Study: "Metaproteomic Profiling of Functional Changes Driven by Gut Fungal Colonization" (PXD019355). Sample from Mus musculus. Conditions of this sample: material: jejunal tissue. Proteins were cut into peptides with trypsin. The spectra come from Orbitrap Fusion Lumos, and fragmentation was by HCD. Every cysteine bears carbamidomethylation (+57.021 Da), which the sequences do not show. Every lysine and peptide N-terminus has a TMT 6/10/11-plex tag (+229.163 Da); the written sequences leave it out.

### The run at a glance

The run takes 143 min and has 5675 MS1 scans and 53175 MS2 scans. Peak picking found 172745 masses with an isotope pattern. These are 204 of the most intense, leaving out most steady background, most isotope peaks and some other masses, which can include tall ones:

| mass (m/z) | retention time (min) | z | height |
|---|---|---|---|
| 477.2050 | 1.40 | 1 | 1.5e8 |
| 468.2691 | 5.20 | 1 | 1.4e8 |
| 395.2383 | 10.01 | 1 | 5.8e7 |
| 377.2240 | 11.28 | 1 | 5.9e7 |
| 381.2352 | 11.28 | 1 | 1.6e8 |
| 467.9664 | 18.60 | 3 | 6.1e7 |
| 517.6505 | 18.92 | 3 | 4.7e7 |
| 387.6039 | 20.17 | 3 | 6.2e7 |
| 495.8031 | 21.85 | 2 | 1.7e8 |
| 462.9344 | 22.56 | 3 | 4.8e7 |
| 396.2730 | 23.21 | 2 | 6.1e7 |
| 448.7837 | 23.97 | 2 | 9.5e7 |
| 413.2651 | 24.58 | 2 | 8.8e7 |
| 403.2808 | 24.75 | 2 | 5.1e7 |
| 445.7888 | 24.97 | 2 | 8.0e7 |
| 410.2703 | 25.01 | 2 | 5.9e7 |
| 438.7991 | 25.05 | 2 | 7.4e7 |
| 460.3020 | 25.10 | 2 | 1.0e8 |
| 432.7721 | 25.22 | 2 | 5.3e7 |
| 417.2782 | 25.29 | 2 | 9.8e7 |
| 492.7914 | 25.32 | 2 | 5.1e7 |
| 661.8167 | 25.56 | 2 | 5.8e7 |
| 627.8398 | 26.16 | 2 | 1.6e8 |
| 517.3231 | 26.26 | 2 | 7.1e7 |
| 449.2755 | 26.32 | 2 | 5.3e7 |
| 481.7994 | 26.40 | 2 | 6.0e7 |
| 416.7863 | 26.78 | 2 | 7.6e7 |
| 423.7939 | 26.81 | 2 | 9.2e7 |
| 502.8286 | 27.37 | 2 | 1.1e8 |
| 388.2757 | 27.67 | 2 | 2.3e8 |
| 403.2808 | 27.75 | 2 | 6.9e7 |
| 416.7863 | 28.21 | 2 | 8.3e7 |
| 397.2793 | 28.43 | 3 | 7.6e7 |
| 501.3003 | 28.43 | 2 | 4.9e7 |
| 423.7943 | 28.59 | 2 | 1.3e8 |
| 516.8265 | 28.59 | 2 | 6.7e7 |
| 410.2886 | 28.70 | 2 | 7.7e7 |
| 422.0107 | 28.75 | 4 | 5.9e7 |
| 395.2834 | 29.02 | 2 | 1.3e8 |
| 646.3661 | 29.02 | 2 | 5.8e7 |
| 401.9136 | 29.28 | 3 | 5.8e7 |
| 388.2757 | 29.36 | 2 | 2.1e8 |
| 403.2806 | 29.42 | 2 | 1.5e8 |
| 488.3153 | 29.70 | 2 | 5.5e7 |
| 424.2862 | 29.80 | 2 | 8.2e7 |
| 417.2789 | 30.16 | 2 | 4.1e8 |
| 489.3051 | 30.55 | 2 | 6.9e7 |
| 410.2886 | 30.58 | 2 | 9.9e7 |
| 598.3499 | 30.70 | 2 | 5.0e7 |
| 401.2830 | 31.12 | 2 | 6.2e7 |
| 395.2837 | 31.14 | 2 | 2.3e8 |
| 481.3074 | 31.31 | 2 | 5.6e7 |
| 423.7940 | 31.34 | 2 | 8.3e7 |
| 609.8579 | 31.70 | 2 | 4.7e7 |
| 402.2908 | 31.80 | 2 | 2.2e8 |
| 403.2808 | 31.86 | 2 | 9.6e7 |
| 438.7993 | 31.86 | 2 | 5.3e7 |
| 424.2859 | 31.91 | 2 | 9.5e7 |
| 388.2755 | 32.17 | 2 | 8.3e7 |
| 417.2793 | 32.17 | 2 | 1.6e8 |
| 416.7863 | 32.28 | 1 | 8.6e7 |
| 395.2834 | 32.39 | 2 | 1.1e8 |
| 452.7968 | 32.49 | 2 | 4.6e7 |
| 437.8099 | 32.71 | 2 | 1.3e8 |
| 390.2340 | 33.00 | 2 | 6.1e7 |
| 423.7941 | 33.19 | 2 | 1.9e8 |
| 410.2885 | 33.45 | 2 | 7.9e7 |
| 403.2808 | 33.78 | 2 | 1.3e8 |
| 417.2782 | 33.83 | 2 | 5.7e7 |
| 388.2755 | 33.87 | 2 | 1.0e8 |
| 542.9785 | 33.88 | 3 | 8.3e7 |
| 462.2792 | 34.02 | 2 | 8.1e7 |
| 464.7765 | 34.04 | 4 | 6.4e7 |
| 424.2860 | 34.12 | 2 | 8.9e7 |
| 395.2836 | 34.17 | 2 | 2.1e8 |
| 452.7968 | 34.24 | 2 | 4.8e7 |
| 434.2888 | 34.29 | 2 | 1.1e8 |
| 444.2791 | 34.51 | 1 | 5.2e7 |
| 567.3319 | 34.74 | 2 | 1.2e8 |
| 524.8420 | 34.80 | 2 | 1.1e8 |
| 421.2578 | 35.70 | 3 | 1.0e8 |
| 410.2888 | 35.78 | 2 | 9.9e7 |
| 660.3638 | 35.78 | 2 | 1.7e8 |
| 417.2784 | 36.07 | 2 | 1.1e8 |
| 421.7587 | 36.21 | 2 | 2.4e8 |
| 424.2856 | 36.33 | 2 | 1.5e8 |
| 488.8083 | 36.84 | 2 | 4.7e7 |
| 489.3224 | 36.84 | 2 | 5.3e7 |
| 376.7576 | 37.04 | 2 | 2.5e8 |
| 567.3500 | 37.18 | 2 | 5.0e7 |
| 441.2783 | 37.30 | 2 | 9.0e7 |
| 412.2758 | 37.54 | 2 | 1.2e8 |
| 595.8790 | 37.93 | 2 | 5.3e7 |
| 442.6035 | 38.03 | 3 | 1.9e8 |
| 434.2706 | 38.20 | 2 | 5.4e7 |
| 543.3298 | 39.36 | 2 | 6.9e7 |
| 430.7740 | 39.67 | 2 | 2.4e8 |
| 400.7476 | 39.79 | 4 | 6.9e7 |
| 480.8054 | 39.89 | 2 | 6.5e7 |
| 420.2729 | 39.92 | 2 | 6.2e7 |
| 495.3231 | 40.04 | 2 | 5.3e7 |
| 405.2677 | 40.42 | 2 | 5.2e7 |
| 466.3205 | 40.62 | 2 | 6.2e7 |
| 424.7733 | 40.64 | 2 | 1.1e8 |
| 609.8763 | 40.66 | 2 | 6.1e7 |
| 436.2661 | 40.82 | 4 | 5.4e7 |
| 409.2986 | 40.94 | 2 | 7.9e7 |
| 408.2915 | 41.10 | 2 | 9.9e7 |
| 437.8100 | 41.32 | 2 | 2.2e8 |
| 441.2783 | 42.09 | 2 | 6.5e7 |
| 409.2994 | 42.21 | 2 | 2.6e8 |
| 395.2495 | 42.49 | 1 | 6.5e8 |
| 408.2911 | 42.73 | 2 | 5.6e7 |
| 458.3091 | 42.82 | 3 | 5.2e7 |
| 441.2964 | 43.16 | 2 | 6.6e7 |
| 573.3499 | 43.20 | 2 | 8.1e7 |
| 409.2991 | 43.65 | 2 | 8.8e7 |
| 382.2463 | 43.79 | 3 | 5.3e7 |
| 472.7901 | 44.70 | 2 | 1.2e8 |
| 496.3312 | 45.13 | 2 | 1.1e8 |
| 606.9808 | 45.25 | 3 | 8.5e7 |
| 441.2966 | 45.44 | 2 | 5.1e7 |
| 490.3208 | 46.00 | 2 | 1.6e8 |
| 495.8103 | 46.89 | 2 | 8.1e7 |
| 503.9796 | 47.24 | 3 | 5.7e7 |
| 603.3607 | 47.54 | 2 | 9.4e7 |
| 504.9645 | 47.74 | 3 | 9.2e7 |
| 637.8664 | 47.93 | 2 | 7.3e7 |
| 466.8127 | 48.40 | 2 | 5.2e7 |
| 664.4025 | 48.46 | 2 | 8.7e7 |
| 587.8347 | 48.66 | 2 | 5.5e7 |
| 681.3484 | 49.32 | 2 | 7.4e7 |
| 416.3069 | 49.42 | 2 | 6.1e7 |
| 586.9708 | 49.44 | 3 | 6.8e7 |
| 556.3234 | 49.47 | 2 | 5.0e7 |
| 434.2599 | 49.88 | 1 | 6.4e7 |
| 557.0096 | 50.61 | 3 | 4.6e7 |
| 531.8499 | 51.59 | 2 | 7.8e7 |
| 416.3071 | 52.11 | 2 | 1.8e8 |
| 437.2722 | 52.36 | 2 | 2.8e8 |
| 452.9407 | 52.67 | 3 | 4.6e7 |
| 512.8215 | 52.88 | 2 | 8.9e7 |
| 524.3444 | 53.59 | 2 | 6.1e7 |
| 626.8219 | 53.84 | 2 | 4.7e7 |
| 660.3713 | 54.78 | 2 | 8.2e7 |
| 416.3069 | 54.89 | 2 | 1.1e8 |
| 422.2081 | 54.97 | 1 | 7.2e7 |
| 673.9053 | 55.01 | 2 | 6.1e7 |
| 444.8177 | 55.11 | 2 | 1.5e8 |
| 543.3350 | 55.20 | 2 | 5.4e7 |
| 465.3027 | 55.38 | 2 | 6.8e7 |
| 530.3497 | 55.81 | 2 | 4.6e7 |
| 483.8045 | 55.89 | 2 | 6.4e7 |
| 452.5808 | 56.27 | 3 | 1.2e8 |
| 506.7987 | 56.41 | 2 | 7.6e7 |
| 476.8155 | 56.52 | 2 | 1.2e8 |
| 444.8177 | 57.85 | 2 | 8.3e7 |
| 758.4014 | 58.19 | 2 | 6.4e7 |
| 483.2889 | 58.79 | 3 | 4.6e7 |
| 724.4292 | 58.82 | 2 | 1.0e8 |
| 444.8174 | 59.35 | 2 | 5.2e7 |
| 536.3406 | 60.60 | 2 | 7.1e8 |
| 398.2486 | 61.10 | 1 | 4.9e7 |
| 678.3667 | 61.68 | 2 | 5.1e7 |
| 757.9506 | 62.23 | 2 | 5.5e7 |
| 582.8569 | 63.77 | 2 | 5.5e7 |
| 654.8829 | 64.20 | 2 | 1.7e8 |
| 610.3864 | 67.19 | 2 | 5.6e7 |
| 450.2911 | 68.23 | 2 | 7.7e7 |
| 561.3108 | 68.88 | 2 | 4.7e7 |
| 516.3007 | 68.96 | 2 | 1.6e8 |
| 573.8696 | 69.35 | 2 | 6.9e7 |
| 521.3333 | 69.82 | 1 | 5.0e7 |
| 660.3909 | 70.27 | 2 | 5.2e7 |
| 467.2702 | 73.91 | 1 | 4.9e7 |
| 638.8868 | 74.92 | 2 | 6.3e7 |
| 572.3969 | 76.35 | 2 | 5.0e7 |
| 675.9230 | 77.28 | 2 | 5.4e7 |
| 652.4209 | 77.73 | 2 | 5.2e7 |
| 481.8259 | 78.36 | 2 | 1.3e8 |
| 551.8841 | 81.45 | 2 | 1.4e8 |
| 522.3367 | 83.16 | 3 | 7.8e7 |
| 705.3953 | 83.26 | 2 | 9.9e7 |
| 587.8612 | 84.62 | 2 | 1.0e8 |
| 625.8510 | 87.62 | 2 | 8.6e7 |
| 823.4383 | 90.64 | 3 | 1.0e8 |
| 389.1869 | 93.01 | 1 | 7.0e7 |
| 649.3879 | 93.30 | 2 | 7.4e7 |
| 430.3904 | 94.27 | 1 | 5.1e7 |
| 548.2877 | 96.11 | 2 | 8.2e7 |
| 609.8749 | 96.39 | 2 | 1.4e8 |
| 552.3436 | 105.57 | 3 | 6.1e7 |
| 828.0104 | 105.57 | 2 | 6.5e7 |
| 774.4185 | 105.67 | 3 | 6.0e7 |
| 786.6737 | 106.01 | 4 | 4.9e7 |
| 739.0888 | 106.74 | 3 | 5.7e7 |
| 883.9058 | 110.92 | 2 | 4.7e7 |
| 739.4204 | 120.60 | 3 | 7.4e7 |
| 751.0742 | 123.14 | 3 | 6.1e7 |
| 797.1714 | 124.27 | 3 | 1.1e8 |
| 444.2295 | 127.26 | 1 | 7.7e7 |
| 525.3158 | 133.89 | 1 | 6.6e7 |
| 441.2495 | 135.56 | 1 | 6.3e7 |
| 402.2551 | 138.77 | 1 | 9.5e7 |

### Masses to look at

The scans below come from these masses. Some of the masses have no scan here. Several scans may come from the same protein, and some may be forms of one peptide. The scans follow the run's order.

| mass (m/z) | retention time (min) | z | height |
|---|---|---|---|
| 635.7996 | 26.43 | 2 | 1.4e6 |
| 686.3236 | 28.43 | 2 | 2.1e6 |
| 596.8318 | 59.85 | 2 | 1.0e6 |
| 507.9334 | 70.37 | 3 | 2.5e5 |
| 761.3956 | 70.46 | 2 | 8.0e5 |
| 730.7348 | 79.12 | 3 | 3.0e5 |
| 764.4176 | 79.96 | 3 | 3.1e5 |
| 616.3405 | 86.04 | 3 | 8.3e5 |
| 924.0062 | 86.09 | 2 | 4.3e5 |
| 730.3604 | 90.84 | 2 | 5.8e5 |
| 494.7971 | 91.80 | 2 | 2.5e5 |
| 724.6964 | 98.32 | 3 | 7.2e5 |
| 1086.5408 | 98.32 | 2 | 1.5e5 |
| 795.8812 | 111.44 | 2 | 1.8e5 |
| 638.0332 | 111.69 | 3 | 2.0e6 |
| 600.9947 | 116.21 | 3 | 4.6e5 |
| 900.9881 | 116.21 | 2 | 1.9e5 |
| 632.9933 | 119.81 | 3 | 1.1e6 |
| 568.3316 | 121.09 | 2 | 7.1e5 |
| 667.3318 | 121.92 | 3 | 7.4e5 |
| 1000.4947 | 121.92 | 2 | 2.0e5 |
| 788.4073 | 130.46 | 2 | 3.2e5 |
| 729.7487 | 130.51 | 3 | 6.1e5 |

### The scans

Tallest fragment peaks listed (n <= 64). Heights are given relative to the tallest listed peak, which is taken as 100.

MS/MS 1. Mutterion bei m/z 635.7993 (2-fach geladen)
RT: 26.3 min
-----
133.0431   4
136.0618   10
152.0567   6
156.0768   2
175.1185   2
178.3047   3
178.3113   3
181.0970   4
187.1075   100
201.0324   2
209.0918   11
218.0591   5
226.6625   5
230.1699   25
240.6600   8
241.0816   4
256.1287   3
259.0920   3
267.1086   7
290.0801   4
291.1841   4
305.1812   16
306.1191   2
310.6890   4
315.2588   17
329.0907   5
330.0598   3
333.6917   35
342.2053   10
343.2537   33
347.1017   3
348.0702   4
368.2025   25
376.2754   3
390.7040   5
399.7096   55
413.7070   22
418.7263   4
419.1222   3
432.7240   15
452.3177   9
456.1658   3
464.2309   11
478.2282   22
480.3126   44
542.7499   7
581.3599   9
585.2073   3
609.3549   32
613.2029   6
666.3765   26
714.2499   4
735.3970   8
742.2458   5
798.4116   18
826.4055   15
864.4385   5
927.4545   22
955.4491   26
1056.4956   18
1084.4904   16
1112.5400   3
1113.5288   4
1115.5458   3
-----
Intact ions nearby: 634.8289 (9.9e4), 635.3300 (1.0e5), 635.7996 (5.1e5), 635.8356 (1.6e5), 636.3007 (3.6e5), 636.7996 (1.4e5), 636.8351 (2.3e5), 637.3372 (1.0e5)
Likeliest peptide: IHEGCEEPA 99%
Labelled peaks:
- 187.1075: y2
- 480.3126: b2
- 333.6917: b4++
- 343.2537: b1
- 609.3549: b3
- 666.3765: b4
- 955.4491: b6
- 230.1699: cleaved tag
- 413.7070: b5++
- 478.2282: b6++
- 927.4545: a6
- 1056.4956: a7
- 798.4116: a5
- 315.2588: a1
- 1084.4904: b7
- 826.4055: b5
- 452.3177: a2
- 581.3599: a3
- 542.7499: b7++
- 267.1086: int(HE)
- 218.0591: int(GC)
- 329.0907: int(EGC-H2O)
- 133.0431: imm. C(cam)
- 241.0816: int(EE-H2O)
- 290.0801: int(CE)
- 347.1017: int(EGC)
- 259.0920: int(EE)
- 419.1222: int(CEE)

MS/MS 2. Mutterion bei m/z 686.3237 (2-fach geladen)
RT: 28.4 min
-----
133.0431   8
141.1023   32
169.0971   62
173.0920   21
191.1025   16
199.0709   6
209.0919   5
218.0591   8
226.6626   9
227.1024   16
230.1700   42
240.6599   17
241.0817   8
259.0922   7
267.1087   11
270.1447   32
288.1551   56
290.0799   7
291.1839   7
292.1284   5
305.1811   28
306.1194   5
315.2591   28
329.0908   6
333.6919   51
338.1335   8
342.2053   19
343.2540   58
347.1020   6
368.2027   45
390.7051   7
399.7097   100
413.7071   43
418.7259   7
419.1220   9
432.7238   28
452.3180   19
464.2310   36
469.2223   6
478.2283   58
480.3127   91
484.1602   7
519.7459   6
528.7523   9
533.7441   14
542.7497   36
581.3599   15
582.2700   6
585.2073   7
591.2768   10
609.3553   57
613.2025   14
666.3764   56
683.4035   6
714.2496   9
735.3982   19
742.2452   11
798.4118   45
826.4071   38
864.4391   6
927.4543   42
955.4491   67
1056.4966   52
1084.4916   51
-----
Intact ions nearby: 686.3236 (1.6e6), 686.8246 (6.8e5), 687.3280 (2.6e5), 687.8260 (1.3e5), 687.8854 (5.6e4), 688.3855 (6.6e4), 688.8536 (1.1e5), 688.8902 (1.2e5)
Relative to scan 1, this peptide measures about 101.05 Da heavier. Shared peaks include that scan's b3, b4, b5, b5++, b6, b6++, b7 and b7++. Shifted by that mass: scan 1's y2 to 288.1551 (y3 here).
Likeliest peptide: IHEGCEEPAT 99%
Labelled peaks:
- 480.3127: b2
- 955.4491: b6
- 169.0971: int(PA)
- 478.2283: b6++
- 343.2540: b1
- 609.3553: b3
- 666.3764: b4
- 288.1551: y3
- 1056.4966: a7
- 1084.4916: b7
- 798.4118: a5
- 413.7071: b5++
- 927.4543: a6
- 230.1700: cleaved tag
- 826.4071: b5
- 542.7497: b7++
- 270.1447: y3-H2O
- 141.1023: int(PA-CO)
- 315.2591: a1
- 173.0920: y2-H2O
- 452.3180: a2
- 191.1025: y2
- 227.1024: int(EP)
- 581.3599: a3
- 533.7441: b7-H2O++
- 267.1087: int(HE)
- 591.2768: b8++
- 419.1220: int(CEE)
- 218.0591: int(GC)
- 133.0431: imm. C(cam)
- 241.0817: int(EE-H2O)
- 484.1602: int(HEGC)
- 290.0799: int(CE)
- 259.0922: int(EE)
- 582.2700: b8-H2O++
- 329.0908: int(EGC-H2O)
- 469.2223: b6-H2O++
- 347.1020: int(EGC)
- 209.0919: int(EP-H2O)

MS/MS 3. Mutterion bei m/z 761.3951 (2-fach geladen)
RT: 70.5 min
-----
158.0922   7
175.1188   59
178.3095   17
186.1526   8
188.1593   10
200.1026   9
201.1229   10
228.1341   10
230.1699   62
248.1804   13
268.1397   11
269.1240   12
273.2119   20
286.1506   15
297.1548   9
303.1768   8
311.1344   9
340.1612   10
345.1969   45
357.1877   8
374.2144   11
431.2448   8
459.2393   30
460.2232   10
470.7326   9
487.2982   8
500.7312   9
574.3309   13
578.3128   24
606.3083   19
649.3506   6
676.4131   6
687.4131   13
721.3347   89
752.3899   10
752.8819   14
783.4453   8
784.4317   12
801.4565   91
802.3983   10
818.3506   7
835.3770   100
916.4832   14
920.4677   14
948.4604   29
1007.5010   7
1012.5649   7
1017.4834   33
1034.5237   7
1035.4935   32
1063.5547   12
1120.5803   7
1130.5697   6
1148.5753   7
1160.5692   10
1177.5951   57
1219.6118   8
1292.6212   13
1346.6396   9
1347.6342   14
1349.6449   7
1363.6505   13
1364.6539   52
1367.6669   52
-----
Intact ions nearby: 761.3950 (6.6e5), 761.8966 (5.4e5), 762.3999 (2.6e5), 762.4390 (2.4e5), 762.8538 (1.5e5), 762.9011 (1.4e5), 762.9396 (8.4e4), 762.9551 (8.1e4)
Likeliest peptide: DNFDNISLAQR 99%
Labelled peaks:
- 835.3770: b5
- 801.4565: y7
- 721.3347: b4
- 230.1699: cleaved tag
- 175.1188: y1
- 1177.5951: y10
- 345.1969: b1
- 1017.4834: b7-H2O
- 1035.4935: b7
- 459.2393: b2
- 948.4604: b6
- 578.3128: a3
- 606.3083: b3
- 286.1506: y2-NH3
- 752.8819: precursor-NH3++
- 916.4832: y8
- 920.4677: a6
- 687.4131: y6
- 574.3309: y5
- 784.4317: y7-NH3
- 1063.5547: y9
- 374.2144: y3
- 752.3899: precursor-H2O++
- 201.1229: int(IS)
- 228.1341: int(NI)
- 1160.5692: y10-NH3
- 200.1026: int(AQ)
- 487.2982: y4
- 357.1877: y3-NH3
- 783.4453: y7-H2O
- 1219.6118: b9
- 431.2448: a2
- 303.1768: y2
- 1148.5753: b8
- 818.3506: b5-NH3
- 158.0922: y1-NH3
- 1007.5010: a7
- 1120.5803: a8
- 1130.5697: b8-H2O

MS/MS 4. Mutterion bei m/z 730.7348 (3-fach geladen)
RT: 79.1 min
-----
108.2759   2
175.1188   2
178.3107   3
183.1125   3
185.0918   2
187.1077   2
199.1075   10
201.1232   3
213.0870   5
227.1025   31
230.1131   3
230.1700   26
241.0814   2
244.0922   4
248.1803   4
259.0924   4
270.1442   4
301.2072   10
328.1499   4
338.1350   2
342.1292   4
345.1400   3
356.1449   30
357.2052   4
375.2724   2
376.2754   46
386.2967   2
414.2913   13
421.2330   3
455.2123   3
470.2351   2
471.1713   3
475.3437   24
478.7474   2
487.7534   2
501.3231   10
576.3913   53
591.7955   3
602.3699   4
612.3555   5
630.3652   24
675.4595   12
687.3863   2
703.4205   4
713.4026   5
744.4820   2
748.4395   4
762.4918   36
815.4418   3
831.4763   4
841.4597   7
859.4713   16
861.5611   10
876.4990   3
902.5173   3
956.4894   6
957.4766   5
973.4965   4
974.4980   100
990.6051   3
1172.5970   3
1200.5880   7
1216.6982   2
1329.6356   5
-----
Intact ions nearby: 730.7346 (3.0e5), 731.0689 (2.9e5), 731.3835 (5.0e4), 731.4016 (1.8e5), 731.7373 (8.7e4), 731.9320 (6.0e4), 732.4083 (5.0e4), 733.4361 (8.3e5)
Likeliest peptide: ALSETQDPEEVSVTVK 99%
Labelled peaks:
- 974.4980: b7
- 576.3913: y3
- 376.2754: y1
- 762.4918: y5
- 227.1025: int(PE)
- 356.1449: int(PEE)
- 230.1700: cleaved tag
- 475.3437: y2
- 630.3652: b4
- 859.4713: b6
- 414.2913: b2
- 675.4595: y4
- 861.5611: y6
- 301.2072: b1
- 199.1075: int(PE-CO)
- 501.3231: b3
- 1200.5880: b9
- 841.4597: b6-H2O
- 956.4894: b7-H2O
- 213.0870: int(DP)
- 713.4026: b5-H2O
- 1329.6356: b10
- 957.4766: b7-NH3
- 612.3555: b4-H2O
- 602.3699: a4
- 259.0924: int(EE)
- 342.1292: int(DPE)
- 831.4763: a6
- 244.0922: int(QD)
- 471.1713: int(DPEE)
- 990.6051: y7
- 230.1131: int(TQ)
- 345.1400: int(TQD)
- 1172.5970: a9
- 183.1125: int(LS-H2O)
- 455.2123: int(PEEV)
- 201.1232: int(LS)
- 338.1350: int(PEE-H2O)
- 185.0918: int(DP-CO)
- 241.0814: int(EE-H2O)
- 386.2967: a2
- 744.4820: y5-H2O
- 187.1077: int(VS)
- 1216.6982: y9

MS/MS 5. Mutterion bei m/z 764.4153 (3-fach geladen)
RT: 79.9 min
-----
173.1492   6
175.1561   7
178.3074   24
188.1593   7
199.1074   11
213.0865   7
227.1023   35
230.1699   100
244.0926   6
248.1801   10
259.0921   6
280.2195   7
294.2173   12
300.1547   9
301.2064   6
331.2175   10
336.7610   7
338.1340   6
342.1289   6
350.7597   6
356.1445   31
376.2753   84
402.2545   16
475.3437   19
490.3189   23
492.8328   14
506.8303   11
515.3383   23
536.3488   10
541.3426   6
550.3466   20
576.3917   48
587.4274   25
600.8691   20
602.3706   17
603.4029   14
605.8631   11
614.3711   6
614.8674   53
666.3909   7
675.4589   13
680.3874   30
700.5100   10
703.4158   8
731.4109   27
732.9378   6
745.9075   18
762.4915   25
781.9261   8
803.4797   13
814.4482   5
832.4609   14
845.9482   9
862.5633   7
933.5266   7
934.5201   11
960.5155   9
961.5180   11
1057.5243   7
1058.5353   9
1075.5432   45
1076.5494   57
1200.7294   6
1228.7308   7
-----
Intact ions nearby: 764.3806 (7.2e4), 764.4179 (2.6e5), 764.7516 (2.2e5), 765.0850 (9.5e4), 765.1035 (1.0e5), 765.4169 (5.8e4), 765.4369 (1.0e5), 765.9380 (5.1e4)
Compared with scan 4, this peptide measures about 101.04 Da heavier. Recurring here: scan 4's y1, y2, y3, y4 and y5. Moved by the same mass: that scan's b1 to 402.2545 (b2 here), b2 to 515.3383 (b3 here), b3 to 602.3706 (b4 here), b4 to 731.4109 (b5 here), b6 to 960.5155 (b7 here).
Likeliest peptide: TALSETQDPEEVSVTVK 99%
Labelled peaks:
- 230.1699: cleaved tag
- 376.2753: y1
- 1076.5494: b8 isotope
- 576.3917: y3
- 1075.5432: b8
- 356.1445: int(PEE)
- 731.4109: b5
- 762.4915: y5
- 515.3383: b3
- 475.3437: y2
- 602.3706: b4
- 402.2545: b2
- 832.4609: b6
- 675.4589: y4
- 331.2175: b1
- 960.5155: b7
- 703.4158: a5
- 342.1289: int(DPE)
- 338.1340: int(PEE-H2O)
- 814.4482: b6-H2O

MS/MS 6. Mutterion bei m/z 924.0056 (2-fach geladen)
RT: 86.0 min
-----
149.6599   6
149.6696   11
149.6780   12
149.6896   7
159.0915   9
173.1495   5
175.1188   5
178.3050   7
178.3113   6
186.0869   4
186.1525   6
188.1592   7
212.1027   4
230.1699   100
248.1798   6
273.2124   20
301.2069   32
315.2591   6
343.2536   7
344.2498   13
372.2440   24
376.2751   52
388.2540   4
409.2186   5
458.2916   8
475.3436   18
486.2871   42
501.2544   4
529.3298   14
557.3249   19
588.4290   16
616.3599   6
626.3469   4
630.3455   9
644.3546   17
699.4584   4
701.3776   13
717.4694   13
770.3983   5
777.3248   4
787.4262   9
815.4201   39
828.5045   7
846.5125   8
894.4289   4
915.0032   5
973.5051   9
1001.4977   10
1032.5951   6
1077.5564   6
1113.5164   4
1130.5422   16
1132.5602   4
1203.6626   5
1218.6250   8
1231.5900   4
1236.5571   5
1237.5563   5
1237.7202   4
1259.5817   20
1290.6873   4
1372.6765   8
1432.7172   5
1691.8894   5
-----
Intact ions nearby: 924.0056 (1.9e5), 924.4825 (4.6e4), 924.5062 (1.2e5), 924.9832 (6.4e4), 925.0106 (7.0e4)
Likeliest peptide: AANASGNWEELVK 99%
Labelled peaks:
- 230.1699: cleaved tag
- 376.2751: y1
- 486.2871: b3
- 815.4201: b7
- 301.2069: b1
- 372.2440: b2
- 273.2124: a1
- 1259.5817: b10
- 557.3249: b4
- 475.3436: y2
- 644.3546: b5
- 1130.5422: b9
- 588.4290: y3
- 529.3298: a4
- 717.4694: y4
- 701.3776: b6
- 344.2498: a2
- 1001.4977: b8
- 159.0915: imm. W
- 973.5051: a8
- 787.4262: a7
- 458.2916: a3
- 846.5125: y5
- 1372.6765: b11
- 828.5045: y5-H2O
- 616.3599: a5
- 1032.5951: y6
- 1203.6626: y8
- 915.0032: precursor-H2O++
- 1231.5900: a10
- 186.0869: int(AN)
- 626.3469: b5-H2O
- 1290.6873: y9
- 1113.5164: b9-NH3
- 699.4584: y4-H2O

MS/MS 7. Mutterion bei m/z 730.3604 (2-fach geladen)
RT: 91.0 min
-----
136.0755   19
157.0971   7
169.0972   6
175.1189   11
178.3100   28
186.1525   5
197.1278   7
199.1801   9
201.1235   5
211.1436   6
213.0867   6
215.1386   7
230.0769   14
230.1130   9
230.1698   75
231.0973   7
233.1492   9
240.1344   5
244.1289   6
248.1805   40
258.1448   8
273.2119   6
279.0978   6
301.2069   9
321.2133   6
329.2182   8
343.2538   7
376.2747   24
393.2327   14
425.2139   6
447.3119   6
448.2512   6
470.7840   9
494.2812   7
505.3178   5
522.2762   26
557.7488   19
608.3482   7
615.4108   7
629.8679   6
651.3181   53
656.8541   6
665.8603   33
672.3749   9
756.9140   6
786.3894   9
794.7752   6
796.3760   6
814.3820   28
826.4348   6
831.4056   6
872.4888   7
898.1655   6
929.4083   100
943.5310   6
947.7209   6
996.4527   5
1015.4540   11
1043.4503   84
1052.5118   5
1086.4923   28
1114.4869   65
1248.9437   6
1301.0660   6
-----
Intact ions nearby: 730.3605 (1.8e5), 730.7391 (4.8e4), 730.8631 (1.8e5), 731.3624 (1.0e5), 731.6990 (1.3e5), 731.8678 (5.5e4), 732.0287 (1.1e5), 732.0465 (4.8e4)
Likeliest peptide: YEEYDNAIIT 99%
Labelled peaks:
- 929.4083: b5
- 1043.4503: b6
- 230.1698: cleaved tag
- 1114.4869: b7
- 651.3181: b3
- 814.3820: b4
- 1086.4923: a7
- 522.2762: b2
- 136.0755: imm. Y
- 393.2327: b1
- 230.0769: int(DN)
- 1015.4540: a6
- 233.1492: y2
- 786.3894: a4
- 494.2812: a2
- 215.1386: y2-H2O
- 279.0978: int(YD)
- 796.3760: b4-H2O

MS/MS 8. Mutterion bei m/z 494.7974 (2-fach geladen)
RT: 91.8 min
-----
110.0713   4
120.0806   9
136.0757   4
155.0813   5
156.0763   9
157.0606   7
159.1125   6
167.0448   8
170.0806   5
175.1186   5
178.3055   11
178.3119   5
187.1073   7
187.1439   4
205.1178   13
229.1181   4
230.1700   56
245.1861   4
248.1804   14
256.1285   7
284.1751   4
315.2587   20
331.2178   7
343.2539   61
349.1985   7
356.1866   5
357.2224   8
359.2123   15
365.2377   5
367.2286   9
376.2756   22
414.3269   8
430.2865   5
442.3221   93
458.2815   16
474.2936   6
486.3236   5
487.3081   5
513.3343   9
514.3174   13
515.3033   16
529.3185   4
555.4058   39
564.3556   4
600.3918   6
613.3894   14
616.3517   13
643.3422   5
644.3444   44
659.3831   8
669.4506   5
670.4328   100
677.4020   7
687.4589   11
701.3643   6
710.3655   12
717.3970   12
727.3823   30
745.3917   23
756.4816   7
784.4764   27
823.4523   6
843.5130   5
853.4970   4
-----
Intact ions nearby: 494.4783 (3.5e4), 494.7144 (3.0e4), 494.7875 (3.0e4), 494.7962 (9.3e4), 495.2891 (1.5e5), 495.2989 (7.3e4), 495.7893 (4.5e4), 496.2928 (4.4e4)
Likeliest peptide: IVLDNSV 90%
Labelled peaks:
- 670.4328: b4
- 442.3221: b2
- 343.2539: b1
- 230.1700: cleaved tag
- 555.4058: b3
- 784.4764: b5
- 315.2587: a1
- 205.1178: y2
- 414.3269: a2
- 756.4816: a5
- 187.1073: y2-H2O
- 229.1181: int(LD)
- 853.4970: b6-H2O

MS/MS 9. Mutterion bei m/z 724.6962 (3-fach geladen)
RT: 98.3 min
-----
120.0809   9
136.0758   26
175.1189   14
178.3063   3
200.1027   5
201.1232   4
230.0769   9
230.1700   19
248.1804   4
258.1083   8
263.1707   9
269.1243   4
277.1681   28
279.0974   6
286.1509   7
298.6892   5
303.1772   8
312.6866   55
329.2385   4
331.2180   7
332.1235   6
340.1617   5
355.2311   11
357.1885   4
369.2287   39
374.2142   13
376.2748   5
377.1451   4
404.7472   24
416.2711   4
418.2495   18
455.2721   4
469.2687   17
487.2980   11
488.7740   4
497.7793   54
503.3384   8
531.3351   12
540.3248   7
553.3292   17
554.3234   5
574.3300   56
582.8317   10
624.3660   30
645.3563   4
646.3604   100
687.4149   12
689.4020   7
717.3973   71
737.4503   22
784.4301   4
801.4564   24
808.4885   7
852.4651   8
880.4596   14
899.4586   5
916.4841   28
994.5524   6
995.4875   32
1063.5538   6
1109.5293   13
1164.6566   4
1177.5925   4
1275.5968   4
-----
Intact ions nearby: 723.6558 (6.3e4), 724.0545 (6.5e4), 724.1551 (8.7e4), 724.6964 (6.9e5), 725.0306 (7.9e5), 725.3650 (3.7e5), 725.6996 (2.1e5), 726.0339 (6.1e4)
Compared with scan 3, this peptide measures about 650.29 Da heavier. The peaks in common include that scan's y3, y4, y5, y6, y7, y8, y9 and y10. Moved by the same mass: that scan's b1 to 995.4875 (b7 here), b2 to 1109.5293 (b8 here).
Likeliest peptide: TSIDAYDNFDNISLAQR 99%
Labelled peaks:
- 646.3604: b4
- 717.3973: b5
- 574.3300: y5
- 995.4875: b7
- 916.4841: y8
- 136.0758: imm. Y
- 801.4564: y7
- 230.1700: cleaved tag
- 418.2495: b2
- 175.1189: y1
- 880.4596: b6
- 1109.5293: b8
- 374.2142: y3
- 531.3351: b3
- 687.4149: y6
- 487.2980: y4
- 230.0769: int(DN)
- 120.0809: imm. F
- 303.1772: y2
- 852.4651: a6
- 503.3384: a3
- 286.1509: y2-NH3
- 331.2180: b1
- 689.4020: a5
- 1063.5538: y9
- 279.0974: int(YD)
- 899.4586: y8-NH3
- 200.1027: int(AQ)
- 784.4301: y7-NH3
- 357.1885: y3-NH3
- 1177.5925: y10
- 201.1232: int(SI)
- 377.1451: int(DNF)
- 1275.5968: y11-NH3

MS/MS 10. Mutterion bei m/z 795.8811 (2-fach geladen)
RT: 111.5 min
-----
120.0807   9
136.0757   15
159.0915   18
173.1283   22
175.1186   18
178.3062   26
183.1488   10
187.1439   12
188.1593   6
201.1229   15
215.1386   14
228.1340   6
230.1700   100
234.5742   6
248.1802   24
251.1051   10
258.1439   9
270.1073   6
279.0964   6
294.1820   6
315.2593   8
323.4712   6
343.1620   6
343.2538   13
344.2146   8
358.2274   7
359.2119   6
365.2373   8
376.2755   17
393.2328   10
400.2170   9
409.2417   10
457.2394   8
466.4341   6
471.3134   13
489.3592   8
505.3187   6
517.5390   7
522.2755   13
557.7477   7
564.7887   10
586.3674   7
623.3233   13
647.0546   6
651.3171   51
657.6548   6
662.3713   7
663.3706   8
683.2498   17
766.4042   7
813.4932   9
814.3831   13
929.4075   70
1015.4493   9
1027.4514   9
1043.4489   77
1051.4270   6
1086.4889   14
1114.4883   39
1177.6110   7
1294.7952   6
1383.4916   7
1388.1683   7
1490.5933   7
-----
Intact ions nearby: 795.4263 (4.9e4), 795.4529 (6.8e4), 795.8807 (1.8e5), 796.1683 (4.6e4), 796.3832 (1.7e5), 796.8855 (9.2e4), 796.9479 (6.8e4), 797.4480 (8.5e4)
Compared with scan 7, this peptide measures about 131.04 Da heavier. Shared peaks include that scan's b1, b2, b3, b4, b5, b6 and b7.
Likeliest peptide: YEEYDNAIITM 99%
Labelled peaks:
- 230.1700: cleaved tag
- 1043.4489: b6
- 929.4075: b5
- 651.3171: b3
- 1114.4883: b7
- 136.0757: imm. Y
- 1086.4889: a7
- 522.2755: b2
- 623.3233: a3
- 814.3831: b4
- 393.2328: b1
- 251.1051: y2
- 1015.4493: a6
- 365.2373: a1

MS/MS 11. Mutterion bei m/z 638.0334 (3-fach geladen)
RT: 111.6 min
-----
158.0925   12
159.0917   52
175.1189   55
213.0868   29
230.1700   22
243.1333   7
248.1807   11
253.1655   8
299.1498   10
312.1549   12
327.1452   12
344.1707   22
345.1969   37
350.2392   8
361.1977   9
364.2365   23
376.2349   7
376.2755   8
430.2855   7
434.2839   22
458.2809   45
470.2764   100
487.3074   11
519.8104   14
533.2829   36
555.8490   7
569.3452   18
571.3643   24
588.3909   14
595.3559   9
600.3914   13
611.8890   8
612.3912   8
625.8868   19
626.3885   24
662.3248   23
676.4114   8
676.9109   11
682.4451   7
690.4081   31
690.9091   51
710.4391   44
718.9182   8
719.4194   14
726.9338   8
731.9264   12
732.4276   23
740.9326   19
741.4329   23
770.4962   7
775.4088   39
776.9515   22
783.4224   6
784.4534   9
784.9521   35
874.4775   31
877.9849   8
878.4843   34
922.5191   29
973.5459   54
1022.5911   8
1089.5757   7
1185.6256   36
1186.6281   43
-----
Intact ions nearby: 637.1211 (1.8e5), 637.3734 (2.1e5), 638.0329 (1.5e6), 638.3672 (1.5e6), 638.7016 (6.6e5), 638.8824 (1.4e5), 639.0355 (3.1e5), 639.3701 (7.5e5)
Likeliest peptide: DLLRPDVVLETAWR 99%
Labelled peaks:
- 470.2764: b6++
- 175.1189: y1
- 973.5459: y8
- 159.0917: imm. W
- 690.9091: b10++ isotope
- 458.2809: b2
- 710.4391: b4-NH3
- 1186.6281: y10 isotope
- 775.4088: y6
- 345.1969: b1
- 533.2829: y4
- 1185.6256: y10
- 690.4081: b10++
- 874.4775: y7
- 213.0868: int(PD)
- 922.5191: b6-NH3
- 571.3643: b3
- 626.3885: b9++ isotope
- 364.2365: b4++
- 741.4329: b11++ isotope
- 662.3248: y5
- 230.1700: cleaved tag
- 344.1707: y2-NH3
- 625.8868: b9++
- 740.9326: b11++
- 569.3452: b8++
- 519.8104: b7++
- 312.1549: int(PDV)
- 731.9264: b11-H2O++
- 158.0925: y1-NH3
- 361.1977: y2
- 784.4534: y13++
- 430.2855: a2
- 243.1333: int(LE)

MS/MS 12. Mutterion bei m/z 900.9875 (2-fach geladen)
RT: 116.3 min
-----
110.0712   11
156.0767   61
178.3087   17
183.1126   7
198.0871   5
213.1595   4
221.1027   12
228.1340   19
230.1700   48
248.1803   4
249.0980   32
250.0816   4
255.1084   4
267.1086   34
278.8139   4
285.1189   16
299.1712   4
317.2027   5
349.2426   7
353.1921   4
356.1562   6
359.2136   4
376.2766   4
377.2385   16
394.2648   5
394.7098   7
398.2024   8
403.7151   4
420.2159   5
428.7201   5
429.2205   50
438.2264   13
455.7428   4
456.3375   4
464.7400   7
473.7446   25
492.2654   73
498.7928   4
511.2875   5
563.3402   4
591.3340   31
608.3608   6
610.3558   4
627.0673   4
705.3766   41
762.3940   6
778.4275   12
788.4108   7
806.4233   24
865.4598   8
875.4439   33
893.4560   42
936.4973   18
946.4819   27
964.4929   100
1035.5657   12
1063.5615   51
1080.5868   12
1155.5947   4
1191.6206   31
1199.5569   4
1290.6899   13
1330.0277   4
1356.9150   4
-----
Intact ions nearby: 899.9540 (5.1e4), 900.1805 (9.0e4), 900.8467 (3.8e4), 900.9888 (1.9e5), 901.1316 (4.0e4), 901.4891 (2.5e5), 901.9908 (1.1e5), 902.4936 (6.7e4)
Likeliest peptide: FDVNTSAVQVLIEH 99%
Labelled peaks:
- 964.4929: b7
- 492.2654: b2
- 156.0767: y1
- 1063.5615: b8
- 230.1700: cleaved tag
- 893.4560: b6
- 705.3766: b4
- 267.1086: y2-H2O
- 875.4439: b6-H2O
- 591.3340: b3
- 1191.6206: b9
- 946.4819: b7-H2O
- 806.4233: b5
- 228.1340: int(VQ)
- 936.4973: a7
- 285.1189: y2
- 377.2385: b1
- 1290.6899: b10
- 778.4275: a5
- 1035.5657: a8
- 110.0712: imm. H
- 865.4598: a6
- 398.2024: y3
- 788.4108: b5-H2O
- 349.2426: a1
- 511.2875: y4
- 299.1712: int(AVQ)
- 563.3402: a3
- 213.1595: int(VL)
- 610.3558: y5

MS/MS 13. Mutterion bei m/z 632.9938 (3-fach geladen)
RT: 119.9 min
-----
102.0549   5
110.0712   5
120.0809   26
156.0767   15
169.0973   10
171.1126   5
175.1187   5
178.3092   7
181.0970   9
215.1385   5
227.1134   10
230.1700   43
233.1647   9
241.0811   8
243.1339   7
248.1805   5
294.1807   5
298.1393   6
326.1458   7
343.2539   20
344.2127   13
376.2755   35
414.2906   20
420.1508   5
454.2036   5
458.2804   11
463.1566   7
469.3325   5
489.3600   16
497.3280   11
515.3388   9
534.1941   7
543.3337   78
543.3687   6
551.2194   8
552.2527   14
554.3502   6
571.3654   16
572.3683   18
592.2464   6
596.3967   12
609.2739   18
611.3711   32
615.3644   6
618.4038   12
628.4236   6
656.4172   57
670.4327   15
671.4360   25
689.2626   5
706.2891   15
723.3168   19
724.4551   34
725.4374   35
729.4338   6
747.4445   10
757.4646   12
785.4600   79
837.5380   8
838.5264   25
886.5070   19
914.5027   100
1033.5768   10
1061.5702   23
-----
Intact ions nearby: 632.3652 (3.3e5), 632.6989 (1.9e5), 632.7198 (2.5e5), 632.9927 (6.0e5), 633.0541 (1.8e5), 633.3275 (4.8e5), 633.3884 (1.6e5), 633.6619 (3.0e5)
Likeliest peptide: LAELEEFINGPNNAH 99%
Labelled peaks:
- 914.5027: b6
- 785.4600: b5
- 543.3337: b3
- 656.4172: b4
- 230.1700: cleaved tag
- 120.0809: imm. F
- 1061.5702: b7
- 343.2539: b1
- 414.2906: b2
- 886.5070: a6
- 723.3168: y7
- 609.2739: y6
- 706.2891: y7-NH3
- 156.0767: y1
- 552.2527: y5
- 757.4646: a5
- 227.1134: y2
- 1033.5768: a7
- 515.3388: a3
- 243.1339: int(EL)
- 326.1458: int(PNN)
- 592.2464: y6-NH3
- 628.4236: a4
- 215.1385: int(EL-CO)
- 110.0712: imm. H
- 102.0549: imm. E

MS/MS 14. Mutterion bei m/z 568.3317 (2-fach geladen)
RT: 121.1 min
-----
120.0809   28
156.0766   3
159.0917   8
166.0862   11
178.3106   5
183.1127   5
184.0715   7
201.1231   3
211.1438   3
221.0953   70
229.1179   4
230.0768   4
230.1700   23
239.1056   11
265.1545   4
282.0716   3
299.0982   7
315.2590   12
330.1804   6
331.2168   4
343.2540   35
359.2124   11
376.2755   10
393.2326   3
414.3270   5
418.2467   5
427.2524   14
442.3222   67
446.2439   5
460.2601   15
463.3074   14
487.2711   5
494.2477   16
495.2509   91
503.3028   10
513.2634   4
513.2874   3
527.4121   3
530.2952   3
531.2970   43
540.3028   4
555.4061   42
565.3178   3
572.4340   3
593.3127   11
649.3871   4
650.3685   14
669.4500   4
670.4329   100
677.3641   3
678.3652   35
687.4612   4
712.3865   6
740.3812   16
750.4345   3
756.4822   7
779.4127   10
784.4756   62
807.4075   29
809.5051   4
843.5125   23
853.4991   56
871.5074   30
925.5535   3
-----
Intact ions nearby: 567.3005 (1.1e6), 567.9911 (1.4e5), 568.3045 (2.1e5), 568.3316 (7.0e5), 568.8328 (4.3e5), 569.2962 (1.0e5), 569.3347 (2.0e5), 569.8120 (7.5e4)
Compared with scan 8, this peptide measures about 147.07 Da heavier. Shared peaks include scan 8's b1, b2, b3, b4 and b5.
Likeliest peptide: IVLDNSVF 99%
Labelled peaks:
- 670.4329: b4
- 442.3222: b2
- 784.4756: b5
- 853.4991: b6-H2O
- 555.4061: b3
- 343.2540: b1
- 871.5074: b6
- 120.0809: imm. F
- 230.1700: cleaved tag
- 843.5125: a6
- 315.2590: a1
- 166.0862: y1
- 756.4822: a5
- 414.3270: a2
- 265.1545: y2
- 230.0768: int(DN)
- 229.1179: int(LD)
- 527.4121: a3
- 201.1231: int(LD-CO)

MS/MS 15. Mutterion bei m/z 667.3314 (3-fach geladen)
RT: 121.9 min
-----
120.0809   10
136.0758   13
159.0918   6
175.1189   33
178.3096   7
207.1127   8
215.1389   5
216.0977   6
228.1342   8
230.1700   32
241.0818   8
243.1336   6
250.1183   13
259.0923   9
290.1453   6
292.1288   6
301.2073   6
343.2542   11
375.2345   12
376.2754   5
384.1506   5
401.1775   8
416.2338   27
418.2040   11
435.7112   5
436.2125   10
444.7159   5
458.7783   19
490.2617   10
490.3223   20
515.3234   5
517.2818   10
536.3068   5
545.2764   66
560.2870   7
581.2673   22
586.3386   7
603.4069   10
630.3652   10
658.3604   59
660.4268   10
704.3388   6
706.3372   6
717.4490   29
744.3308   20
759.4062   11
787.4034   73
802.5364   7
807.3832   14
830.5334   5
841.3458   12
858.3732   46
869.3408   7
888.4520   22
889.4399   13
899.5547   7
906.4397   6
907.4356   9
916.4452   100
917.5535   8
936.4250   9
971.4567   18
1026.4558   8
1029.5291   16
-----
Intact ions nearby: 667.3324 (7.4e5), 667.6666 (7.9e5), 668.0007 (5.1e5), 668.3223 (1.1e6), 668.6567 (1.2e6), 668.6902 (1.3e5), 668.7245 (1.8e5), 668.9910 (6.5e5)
Likeliest peptide: ADELEELINYYQDR 99%
Labelled peaks:
- 916.4452: b6
- 787.4034: b5
- 545.2764: b3
- 658.3604: b4
- 858.3732: y6
- 175.1189: y1
- 230.1700: cleaved tag
- 416.2338: b2
- 581.2673: y4
- 888.4520: a6
- 744.3308: y5
- 971.4567: y7
- 1029.5291: b7
- 136.0758: imm. Y
- 841.3458: y6-NH3
- 759.4062: a5
- 418.2040: y3
- 630.3652: a4
- 517.2818: a3
- 259.0923: int(EE)
- 401.1775: y3-NH3
- 228.1342: int(IN)
- 241.0818: int(EE-H2O)
- 243.1336: int(EL)
- 290.1453: y2
- 301.2073: b1
- 292.1288: int(YQ)
- 215.1389: int(EL-CO)

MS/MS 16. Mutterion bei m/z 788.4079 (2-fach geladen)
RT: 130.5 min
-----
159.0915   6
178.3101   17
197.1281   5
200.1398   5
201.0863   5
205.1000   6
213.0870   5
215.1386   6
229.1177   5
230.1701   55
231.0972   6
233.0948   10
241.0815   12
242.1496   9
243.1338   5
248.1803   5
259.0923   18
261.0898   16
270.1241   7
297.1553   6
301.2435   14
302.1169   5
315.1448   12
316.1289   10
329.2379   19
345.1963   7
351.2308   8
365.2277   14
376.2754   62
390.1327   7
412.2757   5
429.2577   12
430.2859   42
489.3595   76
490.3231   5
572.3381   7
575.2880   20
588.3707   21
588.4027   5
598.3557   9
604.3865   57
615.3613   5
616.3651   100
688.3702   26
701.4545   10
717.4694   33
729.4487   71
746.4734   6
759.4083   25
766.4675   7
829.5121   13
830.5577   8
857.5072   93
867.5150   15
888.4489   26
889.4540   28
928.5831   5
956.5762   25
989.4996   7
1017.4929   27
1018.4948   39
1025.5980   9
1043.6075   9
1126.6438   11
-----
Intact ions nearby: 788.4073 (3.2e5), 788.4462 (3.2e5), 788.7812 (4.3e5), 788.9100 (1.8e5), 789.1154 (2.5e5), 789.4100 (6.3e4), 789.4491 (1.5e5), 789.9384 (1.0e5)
Likeliest peptide: DTELAEELLQW 70%
Labelled peaks:
- 230.1701: cleaved tag
- 889.4540: b6 isotope
- 1017.4929: b7
- 888.4489: b6
- 688.3702: b4
- 759.4083: b5
- 575.2880: b3
- 315.1448: y2-H2O
- 316.1289: y2-NH3
- 989.4996: a7
- 345.1963: b1
- 159.0915: imm. W
- 205.1000: y1

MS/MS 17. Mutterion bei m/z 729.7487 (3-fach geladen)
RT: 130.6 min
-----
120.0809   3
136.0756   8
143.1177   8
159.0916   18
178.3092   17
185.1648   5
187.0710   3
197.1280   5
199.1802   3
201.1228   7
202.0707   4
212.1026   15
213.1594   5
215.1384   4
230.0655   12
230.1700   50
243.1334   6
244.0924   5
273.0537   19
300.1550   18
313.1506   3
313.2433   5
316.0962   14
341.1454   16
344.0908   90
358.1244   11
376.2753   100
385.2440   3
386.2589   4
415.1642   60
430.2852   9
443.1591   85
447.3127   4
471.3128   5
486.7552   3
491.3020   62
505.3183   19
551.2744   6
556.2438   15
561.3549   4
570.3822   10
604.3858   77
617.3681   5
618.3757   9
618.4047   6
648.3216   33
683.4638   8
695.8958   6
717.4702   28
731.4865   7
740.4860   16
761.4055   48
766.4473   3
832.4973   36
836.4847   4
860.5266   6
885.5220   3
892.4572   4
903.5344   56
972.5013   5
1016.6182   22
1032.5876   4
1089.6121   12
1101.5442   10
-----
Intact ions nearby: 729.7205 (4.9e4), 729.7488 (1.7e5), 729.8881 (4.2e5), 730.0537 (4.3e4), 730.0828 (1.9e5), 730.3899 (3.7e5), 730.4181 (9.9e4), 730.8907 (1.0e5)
Likeliest peptide: MTADLPNELIELLEK 99%
Labelled peaks:
- 376.2753: y1
- 230.1700: cleaved tag
- 761.4055: b5
- 648.3216: b4
- 505.3183: y2
- 300.1550: int(ADL)
- 341.1454: int(PNE)
- 1101.5442: b8
- 731.4865: y4
- 860.5266: y5
- 618.4047: y3
- 972.5013: b7

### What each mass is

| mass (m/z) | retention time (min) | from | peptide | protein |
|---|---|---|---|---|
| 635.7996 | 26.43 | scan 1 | IHEGCEEPA | Cltc |
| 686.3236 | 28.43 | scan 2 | IHEGCEEPAT | Cltc |
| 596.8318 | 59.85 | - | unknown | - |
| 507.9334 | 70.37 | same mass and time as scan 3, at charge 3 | DNFDNISLAQR | Cltc |
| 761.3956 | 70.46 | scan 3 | DNFDNISLAQR | Cltc |
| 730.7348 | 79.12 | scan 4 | ALSETQDPEEVSVTVK | Cltc |
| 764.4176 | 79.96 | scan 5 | TALSETQDPEEVSVTVK | Cltc |
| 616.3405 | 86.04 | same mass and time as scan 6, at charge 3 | AANASGNWEELVK | Cltc |
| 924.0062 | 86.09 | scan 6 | AANASGNWEELVK | Cltc |
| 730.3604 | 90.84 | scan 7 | YEEYDNAIIT | Cltc |
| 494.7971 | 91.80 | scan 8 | IVLDNSV | Cltc |
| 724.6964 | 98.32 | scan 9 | TSIDAYDNFDNISLAQR | Cltc |
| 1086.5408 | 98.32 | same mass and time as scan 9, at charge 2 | TSIDAYDNFDNISLAQR | Cltc |
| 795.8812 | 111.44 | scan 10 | YEEYDNAIITM | Cltc |
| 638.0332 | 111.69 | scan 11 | DLLRPDVVLETAWR | Cltc |
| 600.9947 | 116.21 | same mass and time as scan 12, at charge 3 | FDVNTSAVQVLIEH | Cltc |
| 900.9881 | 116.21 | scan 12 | FDVNTSAVQVLIEH | Cltc |
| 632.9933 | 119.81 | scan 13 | LAELEEFINGPNNAH | Cltc |
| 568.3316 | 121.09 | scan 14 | IVLDNSVF | Cltc |
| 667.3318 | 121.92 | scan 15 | ADELEELINYYQDR | Cltc |
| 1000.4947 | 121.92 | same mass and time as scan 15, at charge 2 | ADELEELINYYQDR | Cltc |
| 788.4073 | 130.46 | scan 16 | DTELAEELLQW (uncertain) | Cltc, if the peptide is right |
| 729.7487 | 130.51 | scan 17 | MTADLPNELIELLEK | Cltc |

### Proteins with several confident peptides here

- Scans 1, 2, 3, 4, 5, 6, 7, 8, 9, 10, 11, 12, 13, 14, 15 and 17: 16 peptides of Clathrin heavy chain 1 (Cltc, Q68FD5). These scans cover residues 866-875, 977-993, 996-1018, 1075-1088, 1143-1155, 1183-1197, 1280-1293, 1368-1378, 1482-1498 and 1575-1588 of its 1675 residues. Scan 16 may belong here too.